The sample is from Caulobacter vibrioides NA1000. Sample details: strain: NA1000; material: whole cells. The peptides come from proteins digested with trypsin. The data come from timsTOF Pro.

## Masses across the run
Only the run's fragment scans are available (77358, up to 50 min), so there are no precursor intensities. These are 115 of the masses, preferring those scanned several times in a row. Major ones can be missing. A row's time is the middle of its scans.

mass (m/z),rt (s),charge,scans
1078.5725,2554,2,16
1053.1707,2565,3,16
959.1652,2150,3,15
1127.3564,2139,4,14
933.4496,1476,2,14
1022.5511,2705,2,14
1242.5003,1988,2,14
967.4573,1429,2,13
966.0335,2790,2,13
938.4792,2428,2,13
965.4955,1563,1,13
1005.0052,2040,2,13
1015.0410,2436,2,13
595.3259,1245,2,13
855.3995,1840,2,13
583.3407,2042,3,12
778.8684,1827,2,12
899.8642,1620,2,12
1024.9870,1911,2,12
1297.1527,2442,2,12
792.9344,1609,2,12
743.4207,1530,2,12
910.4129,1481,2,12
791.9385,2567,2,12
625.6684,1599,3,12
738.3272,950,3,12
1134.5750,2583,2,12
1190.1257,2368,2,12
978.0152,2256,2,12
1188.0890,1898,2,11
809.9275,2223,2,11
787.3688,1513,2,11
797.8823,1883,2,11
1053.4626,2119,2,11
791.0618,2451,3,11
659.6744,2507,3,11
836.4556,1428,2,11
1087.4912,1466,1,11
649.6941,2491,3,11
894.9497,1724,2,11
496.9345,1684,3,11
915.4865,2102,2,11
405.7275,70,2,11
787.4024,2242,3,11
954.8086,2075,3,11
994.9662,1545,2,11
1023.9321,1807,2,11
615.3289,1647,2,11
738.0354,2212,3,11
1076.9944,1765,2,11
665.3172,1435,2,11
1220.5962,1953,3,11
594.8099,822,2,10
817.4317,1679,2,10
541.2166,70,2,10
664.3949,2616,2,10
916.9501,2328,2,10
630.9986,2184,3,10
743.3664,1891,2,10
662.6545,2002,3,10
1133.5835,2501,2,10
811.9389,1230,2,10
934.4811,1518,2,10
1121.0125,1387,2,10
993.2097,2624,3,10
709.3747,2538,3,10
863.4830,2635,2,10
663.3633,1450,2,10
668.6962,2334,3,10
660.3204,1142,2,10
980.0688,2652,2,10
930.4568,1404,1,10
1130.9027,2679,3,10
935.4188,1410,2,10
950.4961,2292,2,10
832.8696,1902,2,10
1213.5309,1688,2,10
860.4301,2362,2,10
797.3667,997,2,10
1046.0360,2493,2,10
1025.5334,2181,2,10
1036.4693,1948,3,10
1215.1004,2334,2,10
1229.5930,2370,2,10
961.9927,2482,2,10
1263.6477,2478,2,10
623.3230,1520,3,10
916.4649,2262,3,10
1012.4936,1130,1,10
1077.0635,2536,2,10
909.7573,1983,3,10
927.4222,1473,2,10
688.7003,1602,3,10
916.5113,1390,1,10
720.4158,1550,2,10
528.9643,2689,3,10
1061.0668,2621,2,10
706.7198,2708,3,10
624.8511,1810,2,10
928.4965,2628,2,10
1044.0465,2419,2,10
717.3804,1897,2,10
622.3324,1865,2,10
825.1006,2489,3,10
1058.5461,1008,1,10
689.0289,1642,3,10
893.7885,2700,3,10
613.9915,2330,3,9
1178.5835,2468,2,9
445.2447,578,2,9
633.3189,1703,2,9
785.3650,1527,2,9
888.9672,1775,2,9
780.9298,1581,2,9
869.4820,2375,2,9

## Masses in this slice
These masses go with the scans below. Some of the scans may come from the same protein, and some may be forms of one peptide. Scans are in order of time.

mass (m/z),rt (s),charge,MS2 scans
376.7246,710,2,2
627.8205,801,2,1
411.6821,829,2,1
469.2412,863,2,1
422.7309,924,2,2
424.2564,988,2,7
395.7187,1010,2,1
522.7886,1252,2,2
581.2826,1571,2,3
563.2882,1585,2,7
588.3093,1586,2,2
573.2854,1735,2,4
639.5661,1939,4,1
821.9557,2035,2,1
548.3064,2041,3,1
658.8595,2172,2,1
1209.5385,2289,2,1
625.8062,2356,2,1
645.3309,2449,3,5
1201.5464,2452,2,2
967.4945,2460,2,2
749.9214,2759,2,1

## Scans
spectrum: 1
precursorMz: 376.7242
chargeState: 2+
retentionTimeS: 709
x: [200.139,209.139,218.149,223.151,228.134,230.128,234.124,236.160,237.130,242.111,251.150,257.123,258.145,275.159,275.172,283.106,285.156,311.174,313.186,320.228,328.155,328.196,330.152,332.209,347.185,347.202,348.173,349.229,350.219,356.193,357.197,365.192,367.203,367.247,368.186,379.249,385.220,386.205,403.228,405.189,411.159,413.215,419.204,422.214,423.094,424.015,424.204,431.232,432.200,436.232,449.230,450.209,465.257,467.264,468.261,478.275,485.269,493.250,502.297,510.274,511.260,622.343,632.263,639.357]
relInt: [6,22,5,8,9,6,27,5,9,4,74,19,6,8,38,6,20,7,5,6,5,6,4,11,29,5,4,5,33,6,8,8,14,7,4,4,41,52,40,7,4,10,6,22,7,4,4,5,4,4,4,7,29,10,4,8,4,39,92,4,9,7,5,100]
Leading candidate: LHVQGAK, probability 99%
Identified fragments:
218.149 y2
275.172 y3
403.228 y4
502.297 y5
639.357 y6
251.150 b2
350.219 b3
478.275 b4
200.139 y2-H2O
258.145 y3-NH3
385.220 y4-H2O
386.205 y4-NH3
485.269 y5-NH3
332.209 b3-H2O
223.151 a2
228.134 int VQ
257.123 int QGA
285.156 int VQG
356.193 int VQGA
365.192 int HVQ
422.214 int HVQG

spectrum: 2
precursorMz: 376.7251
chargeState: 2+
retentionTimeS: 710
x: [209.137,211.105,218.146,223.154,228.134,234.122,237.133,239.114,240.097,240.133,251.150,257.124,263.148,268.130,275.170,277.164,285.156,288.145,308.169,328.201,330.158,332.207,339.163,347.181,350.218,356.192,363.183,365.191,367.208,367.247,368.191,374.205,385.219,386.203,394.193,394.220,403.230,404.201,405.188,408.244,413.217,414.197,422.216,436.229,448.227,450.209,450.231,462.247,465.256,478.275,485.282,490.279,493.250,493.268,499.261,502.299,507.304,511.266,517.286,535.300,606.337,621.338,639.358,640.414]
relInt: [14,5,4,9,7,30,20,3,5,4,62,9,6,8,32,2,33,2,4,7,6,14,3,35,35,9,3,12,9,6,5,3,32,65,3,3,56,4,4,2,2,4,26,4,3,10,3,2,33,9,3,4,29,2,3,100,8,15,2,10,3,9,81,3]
The same precursor as scan 1 and at about the same time. The peaks in common include scan 1's b2, b3, b4, y2, y3, y4, y5 and y6.
Leading candidate: LHVQGAK, probability 99%
Identified fragments:
218.146 y2
275.170 y3
403.230 y4
502.299 y5
639.358 y6
251.150 b2
350.218 b3
478.275 b4
535.300 b5
606.337 b6
385.219 y4-H2O
386.203 y4-NH3
332.207 b3-H2O
517.286 b5-H2O
223.154 a2
507.304 a5
228.134 int VQ
237.133 int HV
257.124 int QGA
285.156 int VQG
356.192 int VQGA
365.191 int HVQ
422.216 int HVQG

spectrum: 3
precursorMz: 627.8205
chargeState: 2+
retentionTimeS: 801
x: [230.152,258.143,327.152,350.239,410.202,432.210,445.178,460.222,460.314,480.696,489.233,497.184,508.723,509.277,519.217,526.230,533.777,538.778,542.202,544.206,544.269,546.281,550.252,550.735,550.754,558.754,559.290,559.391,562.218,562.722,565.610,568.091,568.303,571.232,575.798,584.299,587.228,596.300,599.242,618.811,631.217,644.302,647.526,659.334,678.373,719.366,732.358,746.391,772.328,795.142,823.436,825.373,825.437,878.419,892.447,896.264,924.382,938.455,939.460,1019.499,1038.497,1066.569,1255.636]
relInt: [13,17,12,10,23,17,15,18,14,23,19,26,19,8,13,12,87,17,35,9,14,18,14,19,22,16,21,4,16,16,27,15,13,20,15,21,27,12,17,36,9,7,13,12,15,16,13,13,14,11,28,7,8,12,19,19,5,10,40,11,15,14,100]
Leading candidate: STKN[+0.9840]GAVSYQAK, probability 99%
Identified fragments:
509.277 y4
596.300 y5
823.436 y8
938.455 y9
1066.569 y10
533.777 y10^2+
584.299 y11^2+
432.210 b4
489.233 b5
659.334 b7
575.798 y11-NH3^2+
1019.499 b10-H2O
618.811 prec-H2O^2+
258.143 int AVS

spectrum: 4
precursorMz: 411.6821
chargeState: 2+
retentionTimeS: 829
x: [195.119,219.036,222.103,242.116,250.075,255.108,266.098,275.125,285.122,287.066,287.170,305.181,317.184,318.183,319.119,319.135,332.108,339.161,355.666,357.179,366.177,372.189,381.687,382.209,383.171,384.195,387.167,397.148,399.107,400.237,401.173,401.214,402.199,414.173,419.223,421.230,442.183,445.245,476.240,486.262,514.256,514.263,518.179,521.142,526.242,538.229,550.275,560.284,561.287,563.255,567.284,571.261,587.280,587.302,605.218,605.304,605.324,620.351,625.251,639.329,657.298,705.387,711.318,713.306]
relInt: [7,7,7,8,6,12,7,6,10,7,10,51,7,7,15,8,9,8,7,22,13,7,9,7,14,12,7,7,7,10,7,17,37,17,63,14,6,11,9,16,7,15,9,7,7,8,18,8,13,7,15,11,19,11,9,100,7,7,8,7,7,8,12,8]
Leading candidate: GC[+57.0215]WNGTK, probability 95%
Identified fragments:
305.181 y3
419.223 y4
605.304 y5
383.171 y6^2+
518.179 b4
287.170 y3-H2O
401.214 y4-H2O
402.199 y4-NH3

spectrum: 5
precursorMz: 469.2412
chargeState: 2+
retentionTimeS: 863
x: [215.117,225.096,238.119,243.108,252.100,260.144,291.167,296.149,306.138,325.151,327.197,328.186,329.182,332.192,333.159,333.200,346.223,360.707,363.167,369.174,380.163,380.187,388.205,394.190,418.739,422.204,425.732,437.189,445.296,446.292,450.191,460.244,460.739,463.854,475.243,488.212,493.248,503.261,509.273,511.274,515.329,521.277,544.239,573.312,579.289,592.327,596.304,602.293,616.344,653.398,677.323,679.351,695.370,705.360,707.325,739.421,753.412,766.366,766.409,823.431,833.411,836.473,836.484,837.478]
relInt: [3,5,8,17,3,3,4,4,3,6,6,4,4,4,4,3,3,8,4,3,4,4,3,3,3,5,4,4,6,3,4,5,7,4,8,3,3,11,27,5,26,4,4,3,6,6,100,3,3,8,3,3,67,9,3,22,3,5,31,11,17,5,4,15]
Against scan 3, this peptide measures about 317.16 Da lighter. The peaks in common include that scan's y4, y5 and y8.
Leading candidate: NGAVSYQAK, probability 99%
Identified fragments:
509.273 y4
596.304 y5
695.370 y6
766.409 y7
823.431 y8
243.108 b3
329.182 y3-NH3
225.096 b3-H2O
325.151 b4-NH3
215.117 a3
363.167 int YQA

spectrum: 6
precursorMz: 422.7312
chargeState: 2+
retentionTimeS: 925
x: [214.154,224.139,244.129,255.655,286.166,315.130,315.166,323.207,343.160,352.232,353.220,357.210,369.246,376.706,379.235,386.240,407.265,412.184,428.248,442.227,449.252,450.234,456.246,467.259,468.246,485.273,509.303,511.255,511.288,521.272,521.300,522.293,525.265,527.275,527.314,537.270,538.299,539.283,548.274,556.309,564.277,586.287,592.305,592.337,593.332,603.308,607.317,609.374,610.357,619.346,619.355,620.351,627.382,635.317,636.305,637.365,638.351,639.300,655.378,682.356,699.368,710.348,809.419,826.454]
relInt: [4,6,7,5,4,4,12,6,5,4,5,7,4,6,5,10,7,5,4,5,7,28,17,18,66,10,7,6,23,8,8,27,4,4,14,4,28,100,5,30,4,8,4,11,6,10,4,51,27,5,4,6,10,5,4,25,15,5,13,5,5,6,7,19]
Leading candidate: QLKDAVNG, probability 99%
Identified fragments:
603.308 y6
485.273 b4
556.309 b5
655.378 b6
343.160 y4-NH3
586.287 y6-NH3
699.368 y7-NH3
224.139 b2-H2O
352.232 b3-H2O
353.220 b3-NH3
467.259 b4-H2O
468.246 b4-NH3
538.299 b5-H2O
539.283 b5-NH3
637.365 b6-H2O
638.351 b6-NH3
376.706 b7-NH3^2+
214.154 a2
627.382 a6
244.129 int KD
315.166 int KDA
357.210 int LKD
428.248 int LKDA

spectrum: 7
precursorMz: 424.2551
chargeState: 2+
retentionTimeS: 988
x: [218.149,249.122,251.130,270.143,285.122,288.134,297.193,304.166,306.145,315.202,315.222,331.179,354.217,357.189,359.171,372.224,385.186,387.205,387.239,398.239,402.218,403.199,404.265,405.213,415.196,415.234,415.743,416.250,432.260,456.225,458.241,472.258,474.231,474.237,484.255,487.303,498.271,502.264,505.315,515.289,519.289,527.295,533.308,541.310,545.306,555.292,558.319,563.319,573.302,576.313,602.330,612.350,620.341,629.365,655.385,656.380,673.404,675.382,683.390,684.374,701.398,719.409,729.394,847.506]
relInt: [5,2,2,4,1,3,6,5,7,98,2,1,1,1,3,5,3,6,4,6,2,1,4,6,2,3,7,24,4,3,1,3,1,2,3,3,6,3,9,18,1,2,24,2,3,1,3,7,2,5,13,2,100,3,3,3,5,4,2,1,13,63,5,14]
Leading candidate: KVGFTPAK, probability 99%
Identified fragments:
218.149 y2
315.202 y3
416.250 y4
563.319 y5
620.341 y6
719.409 y7
432.260 b4
533.308 b5
701.398 b7
297.193 y3-H2O
398.239 y4-H2O
545.306 y5-H2O
602.330 y6-H2O
415.234 b4-NH3
612.350 b6-H2O
683.390 b7-H2O
684.374 b7-NH3
404.265 a4
505.315 a5
673.404 a7
415.743 prec-NH3^2+
847.506 prec
249.122 int FT
270.143 int TPA
288.134 int GFT-H2O
304.166 int VGF
306.145 int GFT
403.199 int GFTP
405.213 int VGFT

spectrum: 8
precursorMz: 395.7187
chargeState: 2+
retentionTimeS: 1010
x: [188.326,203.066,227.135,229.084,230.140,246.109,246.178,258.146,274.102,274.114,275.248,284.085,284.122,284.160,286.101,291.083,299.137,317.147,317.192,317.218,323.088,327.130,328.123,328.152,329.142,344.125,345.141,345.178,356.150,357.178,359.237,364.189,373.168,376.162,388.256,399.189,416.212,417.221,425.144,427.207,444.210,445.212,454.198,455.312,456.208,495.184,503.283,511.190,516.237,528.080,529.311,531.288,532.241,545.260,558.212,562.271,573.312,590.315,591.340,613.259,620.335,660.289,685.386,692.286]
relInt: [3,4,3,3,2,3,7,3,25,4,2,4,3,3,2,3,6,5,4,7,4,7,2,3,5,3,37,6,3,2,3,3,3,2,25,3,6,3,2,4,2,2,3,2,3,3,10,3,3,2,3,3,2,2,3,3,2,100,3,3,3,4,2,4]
Leading candidate: SISDAAVK, probability 99%
Identified fragments:
317.218 y3
388.256 y4
503.283 y5
590.315 y6
545.260 b6
685.386 y7-H2O
456.208 b5-H2O
274.102 int SDA
345.141 int SDAA
357.178 int DAAV

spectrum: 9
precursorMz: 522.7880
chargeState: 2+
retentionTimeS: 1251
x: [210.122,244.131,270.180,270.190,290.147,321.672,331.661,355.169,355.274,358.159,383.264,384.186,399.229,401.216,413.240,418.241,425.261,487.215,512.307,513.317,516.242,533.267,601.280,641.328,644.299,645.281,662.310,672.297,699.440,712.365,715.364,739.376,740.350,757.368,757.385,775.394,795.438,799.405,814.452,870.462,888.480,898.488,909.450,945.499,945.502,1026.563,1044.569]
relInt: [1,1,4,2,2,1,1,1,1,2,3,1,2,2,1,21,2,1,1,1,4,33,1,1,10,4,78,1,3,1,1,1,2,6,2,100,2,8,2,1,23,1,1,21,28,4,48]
Leading candidate: VGILEDKDR, probability 99%
Identified fragments:
290.147 y2
418.241 y3
533.267 y4
662.310 y5
331.661 y5^2+
775.394 y6
888.480 y7
945.499 y8
270.180 b3
383.264 b4
512.307 b5
870.462 b8
401.216 y3-NH3
516.242 y4-NH3
644.299 y5-H2O
645.281 y5-NH3
757.385 y6-H2O
1044.569 prec
244.131 int DK
358.159 int LED
413.240 int GILE

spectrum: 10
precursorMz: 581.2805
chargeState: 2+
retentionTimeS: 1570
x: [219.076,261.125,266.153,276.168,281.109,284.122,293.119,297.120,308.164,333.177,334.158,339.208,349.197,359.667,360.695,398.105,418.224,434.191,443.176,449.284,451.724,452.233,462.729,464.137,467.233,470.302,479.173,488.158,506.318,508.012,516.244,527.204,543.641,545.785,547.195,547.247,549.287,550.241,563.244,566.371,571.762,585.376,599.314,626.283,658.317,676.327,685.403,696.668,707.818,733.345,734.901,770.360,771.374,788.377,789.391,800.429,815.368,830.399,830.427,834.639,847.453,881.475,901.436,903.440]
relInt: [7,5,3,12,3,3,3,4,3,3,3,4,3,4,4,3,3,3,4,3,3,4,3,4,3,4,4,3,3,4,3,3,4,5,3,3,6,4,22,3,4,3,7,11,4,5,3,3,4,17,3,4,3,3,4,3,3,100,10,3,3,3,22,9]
Leading candidate: LM[+15.9949]APGIGDDTR, probability 99%
Identified fragments:
276.168 y2
563.244 y5
676.327 y6
733.345 y7
830.399 y8
901.436 y9
261.125 b2
599.314 b6
771.374 b8
658.317 y6-H2O

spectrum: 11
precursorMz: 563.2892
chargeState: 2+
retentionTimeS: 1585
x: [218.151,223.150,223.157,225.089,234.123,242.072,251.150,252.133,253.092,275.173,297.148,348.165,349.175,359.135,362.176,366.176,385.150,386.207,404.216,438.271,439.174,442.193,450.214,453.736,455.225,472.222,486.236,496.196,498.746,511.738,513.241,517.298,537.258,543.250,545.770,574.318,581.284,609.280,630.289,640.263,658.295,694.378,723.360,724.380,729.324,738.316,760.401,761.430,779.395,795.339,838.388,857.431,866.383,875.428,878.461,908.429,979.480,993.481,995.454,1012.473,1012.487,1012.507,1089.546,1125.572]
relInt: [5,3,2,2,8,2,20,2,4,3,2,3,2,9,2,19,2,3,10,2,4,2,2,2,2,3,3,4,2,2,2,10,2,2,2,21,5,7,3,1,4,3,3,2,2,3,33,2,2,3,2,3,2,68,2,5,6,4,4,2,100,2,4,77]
Leading candidate: LHDWGLEGAK, probability 99%
Identified fragments:
218.151 y2
275.173 y3
404.216 y4
517.298 y5
574.318 y6
760.401 y7
875.428 y8
1012.487 y9
251.150 b2
366.176 b3
609.280 b5
908.429 b8
386.207 y4-H2O
995.454 y9-NH3
348.165 b3-H2O
223.157 a2
581.284 a5
1125.572 prec
253.092 int HD
359.135 int DWG
439.174 int HDW
472.222 int DWGL
486.236 int WGLE
496.196 int HDWG

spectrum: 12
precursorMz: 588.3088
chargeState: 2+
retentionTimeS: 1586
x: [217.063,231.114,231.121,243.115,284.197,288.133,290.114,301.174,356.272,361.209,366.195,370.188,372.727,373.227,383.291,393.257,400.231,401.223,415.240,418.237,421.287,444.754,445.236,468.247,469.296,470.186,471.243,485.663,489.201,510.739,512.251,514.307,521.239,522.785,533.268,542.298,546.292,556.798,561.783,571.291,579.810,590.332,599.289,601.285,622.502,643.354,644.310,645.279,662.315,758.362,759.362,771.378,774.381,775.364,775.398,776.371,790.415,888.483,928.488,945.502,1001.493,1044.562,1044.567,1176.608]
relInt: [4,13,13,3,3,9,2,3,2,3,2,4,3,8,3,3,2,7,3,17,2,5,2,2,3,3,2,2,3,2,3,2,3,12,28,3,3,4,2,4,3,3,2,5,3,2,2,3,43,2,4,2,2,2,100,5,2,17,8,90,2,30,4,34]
Relative to scan 9, this peptide measures about 131.04 Da heavier. Recurring here: that scan's y3, y4, y5, y6, y7 and y8. Shifted by that mass: scan 9's b3 to 401.223 (b4 here), b4 to 514.307 (b5 here), b5 to 643.354 (b6 here), b8 to 1001.493 (b9 here).
Leading candidate: MVGILEDKDR, probability 99%
Identified fragments:
418.237 y3
533.268 y4
662.315 y5
775.398 y6
888.483 y7
945.502 y8
1044.567 y9
522.785 y9^2+
231.114 b2
288.133 b3
401.223 b4
514.307 b5
643.354 b6
758.362 b7
1001.493 b9
400.231 y3-H2O
644.310 y5-H2O
645.279 y5-NH3
928.488 y8-NH3
373.227 a4
284.197 int GIL
471.243 int ILED

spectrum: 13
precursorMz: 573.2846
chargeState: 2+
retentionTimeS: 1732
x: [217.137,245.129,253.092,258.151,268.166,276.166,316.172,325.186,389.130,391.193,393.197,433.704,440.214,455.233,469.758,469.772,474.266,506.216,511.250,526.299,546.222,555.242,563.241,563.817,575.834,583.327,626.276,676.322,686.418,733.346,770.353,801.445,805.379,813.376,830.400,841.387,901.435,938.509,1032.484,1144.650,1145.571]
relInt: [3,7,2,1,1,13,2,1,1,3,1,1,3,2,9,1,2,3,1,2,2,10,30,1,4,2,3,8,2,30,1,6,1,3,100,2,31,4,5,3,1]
Against scan 10, the neutral mass is about 15.99 Da lighter. The peaks in common include that scan's y2, y5, y6, y7, y8 and y9. Shifted by that mass: that scan's b2 to 245.129, b6 to 583.327.
Leading candidate: LMAPGIGDDTR, probability 99%
Identified fragments:
276.166 y2
391.193 y3
506.216 y4
563.241 y5
676.322 y6
733.346 y7
830.400 y8
901.435 y9
1032.484 y10
245.129 b2
316.172 b3
583.327 b6
546.222 y5-NH3
813.376 y8-NH3
217.137 a2
268.166 int PGI
325.186 int PGIG
389.130 int GDDT
440.214 int PGIGD
555.242 int PGIGDD

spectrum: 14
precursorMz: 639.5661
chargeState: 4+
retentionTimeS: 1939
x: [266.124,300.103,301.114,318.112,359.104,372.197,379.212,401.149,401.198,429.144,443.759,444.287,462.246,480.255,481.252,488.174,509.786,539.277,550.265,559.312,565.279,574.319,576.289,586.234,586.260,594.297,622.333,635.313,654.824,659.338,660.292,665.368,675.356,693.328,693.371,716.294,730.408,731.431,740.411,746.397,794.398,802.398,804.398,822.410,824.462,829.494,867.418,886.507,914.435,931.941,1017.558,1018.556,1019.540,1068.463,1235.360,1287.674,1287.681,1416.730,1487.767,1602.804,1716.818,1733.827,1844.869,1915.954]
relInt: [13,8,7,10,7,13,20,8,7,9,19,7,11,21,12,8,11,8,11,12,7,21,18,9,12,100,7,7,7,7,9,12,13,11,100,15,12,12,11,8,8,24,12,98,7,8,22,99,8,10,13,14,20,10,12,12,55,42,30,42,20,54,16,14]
Leading candidate: AHGLTNVEMDAEGNVMGVRPGTATK, probability 98%
Identified fragments:
574.319 y6
730.408 y7
829.494 y8
886.507 y9
443.759 y9^2+
1017.558 y10
1287.681 y13
1416.730 y14
1487.767 y15
1602.804 y16
1733.827 y17
867.418 y17^2+
931.941 y18^2+
266.124 b3
379.212 b4
480.255 b5
594.297 b6
693.371 b7
822.410 b8
1068.463 b10
1716.818 y17-NH3
1844.869 y18-H2O
462.246 b5-H2O
576.289 b6-H2O
675.356 b7-H2O
804.398 b8-H2O
665.368 a7
635.313 prec-NH3^4+
301.114 int EGN
318.112 int MDA
1018.556 y10 M+1

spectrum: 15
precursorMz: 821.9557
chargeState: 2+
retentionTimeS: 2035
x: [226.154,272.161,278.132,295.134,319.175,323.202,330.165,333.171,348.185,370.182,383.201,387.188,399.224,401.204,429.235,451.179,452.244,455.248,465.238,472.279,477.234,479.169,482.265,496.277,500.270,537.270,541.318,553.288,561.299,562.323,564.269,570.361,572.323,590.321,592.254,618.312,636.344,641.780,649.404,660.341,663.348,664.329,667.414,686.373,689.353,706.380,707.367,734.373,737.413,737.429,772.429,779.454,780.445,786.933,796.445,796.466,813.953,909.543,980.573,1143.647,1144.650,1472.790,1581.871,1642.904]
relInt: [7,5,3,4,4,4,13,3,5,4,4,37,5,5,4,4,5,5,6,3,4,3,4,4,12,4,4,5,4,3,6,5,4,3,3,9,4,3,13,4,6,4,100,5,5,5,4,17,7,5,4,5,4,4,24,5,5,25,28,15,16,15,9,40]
Leading candidate: AVTDLYAIEPPKTPK, probability 99%
Identified fragments:
570.361 y5
667.414 y6
796.466 y7
909.543 y8
980.573 y9
1143.647 y10
572.323 y10^2+
686.373 y12^2+
1472.790 y13
272.161 b3
387.188 b4
500.270 b5
734.373 b7
226.154 y2-H2O
649.404 y6-H2O
482.265 b5-H2O
472.279 a5
706.380 a7
1642.904 prec
330.165 int TDL
429.235 int VTDL
477.234 int YAIE
1144.650 y10 M+1

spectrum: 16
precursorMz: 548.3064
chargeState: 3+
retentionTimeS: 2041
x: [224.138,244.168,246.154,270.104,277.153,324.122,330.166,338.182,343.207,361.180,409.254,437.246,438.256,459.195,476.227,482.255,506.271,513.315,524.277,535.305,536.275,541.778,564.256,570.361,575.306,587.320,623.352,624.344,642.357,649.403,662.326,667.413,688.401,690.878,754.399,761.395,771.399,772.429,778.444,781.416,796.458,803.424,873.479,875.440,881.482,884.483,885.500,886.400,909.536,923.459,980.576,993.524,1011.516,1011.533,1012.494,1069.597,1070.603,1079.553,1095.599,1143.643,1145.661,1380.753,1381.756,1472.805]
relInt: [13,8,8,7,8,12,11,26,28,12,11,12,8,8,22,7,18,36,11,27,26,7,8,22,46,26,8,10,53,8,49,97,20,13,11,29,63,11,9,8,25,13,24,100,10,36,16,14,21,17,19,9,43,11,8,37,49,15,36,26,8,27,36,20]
Same neutral mass as scan 15, at another charge and at about the same time. Shared peaks include scan 15's y5, y6, y7, y8, y9, y10 and y13.
Leading candidate: AVTDLYAIEPPKTPK, probability 99%
Identified fragments:
244.168 y2
570.361 y5
667.413 y6
796.458 y7
909.536 y8
980.576 y9
1143.643 y10
1472.805 y13
649.403 y6-H2O
778.444 y7-H2O
482.255 b5-H2O
1381.756 b13-H2O
330.166 int TDL
Probable co-eluting peptide: LVLEEGLPAR/2 at m/z 548.82, with y2 246.154, y3 343.207, y5 513.315, y6 642.357, y7 771.399, y8 884.483

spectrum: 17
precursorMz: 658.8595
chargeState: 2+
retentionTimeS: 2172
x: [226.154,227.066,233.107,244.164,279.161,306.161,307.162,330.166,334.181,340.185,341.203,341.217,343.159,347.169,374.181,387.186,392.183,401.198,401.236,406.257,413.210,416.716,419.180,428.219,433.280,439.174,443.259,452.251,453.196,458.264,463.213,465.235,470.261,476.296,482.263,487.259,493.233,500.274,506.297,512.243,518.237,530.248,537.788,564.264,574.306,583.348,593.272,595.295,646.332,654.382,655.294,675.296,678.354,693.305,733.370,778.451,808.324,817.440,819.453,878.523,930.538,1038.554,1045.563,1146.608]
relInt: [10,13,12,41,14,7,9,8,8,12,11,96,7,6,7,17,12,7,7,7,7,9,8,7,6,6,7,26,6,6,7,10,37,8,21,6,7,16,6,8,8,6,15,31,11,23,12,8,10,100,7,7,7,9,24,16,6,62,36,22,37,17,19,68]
Against scan 15, this peptide measures about 326.19 Da lighter. The peaks in common include that scan's b4 and b5. Shifted by that mass: that scan's y5 to 244.164 (y2 here), y6 to 341.217 (y3 here), y8 to 583.348 (y5 here), y9 to 654.382 (y6 here), y10 to 817.440 (y7 here).
Leading candidate: AVTDLYAIEPPK, probability 99%
Identified fragments:
244.164 y2
341.217 y3
470.261 y4
583.348 y5
654.382 y6
817.440 y7
930.538 y8
1045.563 y9
1146.608 y10
387.186 b4
500.274 b5
226.154 y2-H2O
452.251 y4-H2O
482.263 b5-H2O
330.166 int TDL
340.185 int IEP
392.183 int DLY
493.233 int TDLY

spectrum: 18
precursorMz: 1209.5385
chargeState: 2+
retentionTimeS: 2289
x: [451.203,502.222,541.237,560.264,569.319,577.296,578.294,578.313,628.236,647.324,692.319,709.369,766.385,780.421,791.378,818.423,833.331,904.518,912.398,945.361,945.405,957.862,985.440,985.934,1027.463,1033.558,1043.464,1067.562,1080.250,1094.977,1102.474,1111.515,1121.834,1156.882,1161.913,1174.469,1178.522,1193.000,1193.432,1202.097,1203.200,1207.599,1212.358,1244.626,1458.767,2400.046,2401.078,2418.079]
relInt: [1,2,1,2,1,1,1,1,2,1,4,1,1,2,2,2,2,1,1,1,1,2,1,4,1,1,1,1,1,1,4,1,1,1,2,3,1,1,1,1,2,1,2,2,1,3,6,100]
Leading candidate: ITSFFSM[+15.9949]DGGDPDQIVDQGTGSK, probability 90%
Identified fragments:
577.296 y6
692.319 y7
791.378 y8
1244.626 y12
985.440 y19^2+
1102.474 y21^2+
945.405 b8
1174.469 b11
560.264 y6-NH3
578.294 b5-H2O
2418.079 prec

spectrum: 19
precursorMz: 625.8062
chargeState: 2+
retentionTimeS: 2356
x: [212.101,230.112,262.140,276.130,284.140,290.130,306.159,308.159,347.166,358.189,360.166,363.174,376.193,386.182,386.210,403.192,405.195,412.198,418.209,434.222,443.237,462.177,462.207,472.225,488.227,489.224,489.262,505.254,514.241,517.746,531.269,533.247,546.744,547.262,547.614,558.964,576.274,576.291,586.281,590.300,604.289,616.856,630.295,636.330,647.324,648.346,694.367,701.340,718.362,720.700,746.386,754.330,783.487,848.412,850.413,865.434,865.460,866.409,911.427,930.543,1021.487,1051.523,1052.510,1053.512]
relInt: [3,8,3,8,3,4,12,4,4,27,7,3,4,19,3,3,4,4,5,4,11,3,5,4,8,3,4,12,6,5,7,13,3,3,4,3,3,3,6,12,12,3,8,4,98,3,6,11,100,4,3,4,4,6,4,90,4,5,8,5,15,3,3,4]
Leading candidate: GAAWFAGFGRPN, probability 99%
Identified fragments:
230.112 y2
386.210 y3
443.237 y4
590.300 y5
647.324 y6
718.362 y7
865.434 y8
1051.523 y9
386.182 b4
533.247 b5
604.289 b6
1021.487 b10
212.101 y2-H2O
630.295 y6-NH3
701.340 y7-NH3
848.412 y8-NH3
517.746 y9-NH3^2+
586.281 b6-H2O
358.189 a4
505.254 a5
576.291 a6

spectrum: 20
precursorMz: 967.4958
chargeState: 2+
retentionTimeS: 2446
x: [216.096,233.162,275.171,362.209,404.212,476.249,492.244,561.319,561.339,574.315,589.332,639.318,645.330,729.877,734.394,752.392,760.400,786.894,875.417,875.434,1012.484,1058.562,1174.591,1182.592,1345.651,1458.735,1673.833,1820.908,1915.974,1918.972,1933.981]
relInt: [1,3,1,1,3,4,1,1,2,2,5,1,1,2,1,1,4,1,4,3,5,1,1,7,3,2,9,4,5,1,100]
Against scan 11, the neutral mass is about 808.41 Da heavier. Shared peaks include scan 11's y3, y4, y6, y7, y8 and y9. Moved by the same mass: scan 11's b3 to 1174.591 (b10 here).
Leading candidate: IFTNLYGLHDWGLEGAK, probability 99%
Identified fragments:
275.171 y3
404.212 y4
574.315 y6
760.400 y7
875.417 y8
1012.484 y9
1182.592 y11
1345.651 y12
1458.735 y13
729.877 y13^2+
786.894 y14^2+
1673.833 y15
1820.908 y16
362.209 b3
476.249 b4
589.332 b5
752.392 b6
1174.591 b10
734.394 b6-H2O
233.162 a2
561.339 a5
1933.981 prec
492.244 int TNLY

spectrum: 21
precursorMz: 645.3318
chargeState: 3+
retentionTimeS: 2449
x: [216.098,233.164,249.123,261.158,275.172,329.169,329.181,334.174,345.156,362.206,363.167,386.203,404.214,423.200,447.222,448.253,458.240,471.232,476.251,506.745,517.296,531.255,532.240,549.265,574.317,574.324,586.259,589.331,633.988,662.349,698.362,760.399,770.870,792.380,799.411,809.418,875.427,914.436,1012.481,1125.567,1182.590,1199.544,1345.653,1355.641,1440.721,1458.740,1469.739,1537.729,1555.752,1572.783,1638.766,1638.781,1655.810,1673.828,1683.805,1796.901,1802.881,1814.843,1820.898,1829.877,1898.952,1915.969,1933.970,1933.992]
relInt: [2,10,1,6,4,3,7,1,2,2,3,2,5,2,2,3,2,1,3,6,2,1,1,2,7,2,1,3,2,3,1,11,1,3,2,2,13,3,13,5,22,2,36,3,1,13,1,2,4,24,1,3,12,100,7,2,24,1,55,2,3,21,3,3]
The same neutral mass as scan 20, at another charge and at about the same time. Shared peaks include that scan's y7, y8, y9, y11, y12, y13, y15 and y16.
Leading candidate: IFTNLYGLHDWGLEGAK, probability 99%
Identified fragments:
275.172 y3
404.214 y4
517.296 y5
574.317 y6
760.399 y7
875.427 y8
1012.481 y9
506.745 y9^2+
1125.567 y10
1182.590 y11
1345.653 y12
1458.740 y13
1572.783 y14
1673.828 y15
1820.898 y16
261.158 b2
362.206 b3
476.251 b4
589.331 b5
809.418 b7
386.203 y4-H2O
1440.721 y13-H2O
1555.752 y14-NH3
1655.810 y15-H2O
1802.881 y16-H2O
458.240 b4-H2O
233.164 a2
448.253 a4
1933.970 prec
216.098 int TN
249.123 int FT
329.181 int TNL
334.174 int LYG
345.156 int FTN-H2O
363.167 int FTN
423.200 int GLHD
471.232 int YGLH

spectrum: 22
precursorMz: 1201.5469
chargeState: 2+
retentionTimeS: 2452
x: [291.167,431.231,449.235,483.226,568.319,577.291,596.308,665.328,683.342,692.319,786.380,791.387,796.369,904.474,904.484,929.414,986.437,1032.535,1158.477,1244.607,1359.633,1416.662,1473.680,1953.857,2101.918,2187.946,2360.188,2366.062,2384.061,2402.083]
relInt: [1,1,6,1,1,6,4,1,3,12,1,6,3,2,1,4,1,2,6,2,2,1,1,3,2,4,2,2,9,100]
Against scan 18, this peptide measures about 15.98 Da lighter. Recurring here: that scan's y6, y7, y8 and y12. Shifted by that mass: that scan's b8 to 929.414, b11 to 1158.477.
Leading candidate: ITSFFSMDGGDPDQIVDQGTGSK, probability 99%
Identified fragments:
291.167 y3
577.291 y6
692.319 y7
791.387 y8
904.474 y9
1032.535 y10
1244.607 y12
1359.633 y13
1416.662 y14
1473.680 y15
2187.946 y21
449.235 b4
596.308 b5
683.342 b6
929.414 b8
986.437 b9
1158.477 b11
1953.857 b18
431.231 b4-H2O
665.328 b6-H2O
796.369 b7-H2O
2402.083 prec
483.226 int TSFF

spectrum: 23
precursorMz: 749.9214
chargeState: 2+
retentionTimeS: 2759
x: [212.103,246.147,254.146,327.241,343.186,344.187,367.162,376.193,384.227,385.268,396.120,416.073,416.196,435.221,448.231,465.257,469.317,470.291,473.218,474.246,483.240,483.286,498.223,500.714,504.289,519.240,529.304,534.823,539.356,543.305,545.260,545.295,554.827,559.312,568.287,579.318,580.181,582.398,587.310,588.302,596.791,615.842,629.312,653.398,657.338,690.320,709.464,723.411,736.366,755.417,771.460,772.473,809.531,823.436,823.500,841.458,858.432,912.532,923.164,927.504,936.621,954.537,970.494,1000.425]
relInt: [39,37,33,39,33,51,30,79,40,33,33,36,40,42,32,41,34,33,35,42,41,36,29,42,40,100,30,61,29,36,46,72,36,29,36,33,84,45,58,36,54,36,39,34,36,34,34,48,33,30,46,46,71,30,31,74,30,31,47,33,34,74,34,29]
Leading candidate: GMQVGLAALLAVAGVE, probability 90%
Identified fragments:
545.295 y6
771.460 y8
416.196 b4
473.218 b5
657.338 b7
841.458 b9
954.537 b10
568.287 b6-H2O

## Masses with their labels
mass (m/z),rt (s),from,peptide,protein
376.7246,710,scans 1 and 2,LHVQGAK,nuoF
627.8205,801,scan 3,STKN[+0.9840]GAVSYQAK,Aminoacyl-histidine dipeptidase (A0A0H3CE08)
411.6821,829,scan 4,GC[+57.0215]WNGTK,nuoF
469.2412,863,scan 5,NGAVSYQAK,Aminoacyl-histidine dipeptidase (A0A0H3CE08)
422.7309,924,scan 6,QLKDAVNG,DNA-binding protein HU (A0A0H3CAE3)
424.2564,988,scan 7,KVGFTPAK,DNA-binding protein HU (A0A0H3CAE3)
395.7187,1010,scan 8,SISDAAVK,DNA-binding protein HU (A0A0H3CAE3)
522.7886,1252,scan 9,VGILEDKDR,nuoF
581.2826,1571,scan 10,LM[+15.9949]APGIGDDTR,Aminoacyl-histidine dipeptidase (A0A0H3CE08)
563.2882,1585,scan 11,LHDWGLEGAK,nuoF
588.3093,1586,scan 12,MVGILEDKDR,nuoF
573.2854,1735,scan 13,LMAPGIGDDTR,Aminoacyl-histidine dipeptidase (A0A0H3CE08)
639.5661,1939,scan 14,AHGLTNVEMDAEGNVMGVRPGTATK,Aminoacyl-histidine dipeptidase (A0A0H3CE08)
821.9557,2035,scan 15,AVTDLYAIEPPKTPK,Aminoacyl-histidine dipeptidase (A0A0H3CE08)
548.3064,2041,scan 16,AVTDLYAIEPPKTPK,Aminoacyl-histidine dipeptidase (A0A0H3CE08)
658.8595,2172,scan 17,AVTDLYAIEPPK,Aminoacyl-histidine dipeptidase (A0A0H3CE08)
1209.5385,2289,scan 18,ITSFFSM[+15.9949]DGGDPDQIVDQGTGSK,Aminoacyl-histidine dipeptidase (A0A0H3CE08)
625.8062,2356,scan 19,GAAWFAGFGRPN,nuoF
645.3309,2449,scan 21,IFTNLYGLHDWGLEGAK,nuoF
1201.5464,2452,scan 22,ITSFFSMDGGDPDQIVDQGTGSK,Aminoacyl-histidine dipeptidase (A0A0H3CE08)
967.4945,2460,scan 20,IFTNLYGLHDWGLEGAK,nuoF
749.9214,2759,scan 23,GMQVGLAALLAVAGVE,Aminoacyl-histidine dipeptidase (A0A0H3CE08)

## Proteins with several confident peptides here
- Scans 1, 2, 4, 9, 11, 12, 19, 20 and 21: 7 peptides of NADH-quinone oxidoreductase subunit F (nuoF, A0A0H3C9B9). These scans cover residues 1-27, 30-36, 228-239 and 428-434 of its 439 residues.
- Scans 3, 5, 10, 13, 14, 15, 16, 17, 18, 22 and 23: 8 peptides of Aminoacyl-histidine dipeptidase (CCNA_03127, A0A0H3CE08). These scans cover residues 86-110, 141-151, 204-226, 255-269, 327-338 and 417-432 of its 432 residues.
- Scans 6, 7 and 8: 3 peptides of DNA-binding protein HU (CCNA_02416, A0A0H3CAE3). These scans cover residues 32-39 and 77-92 of its 92 residues.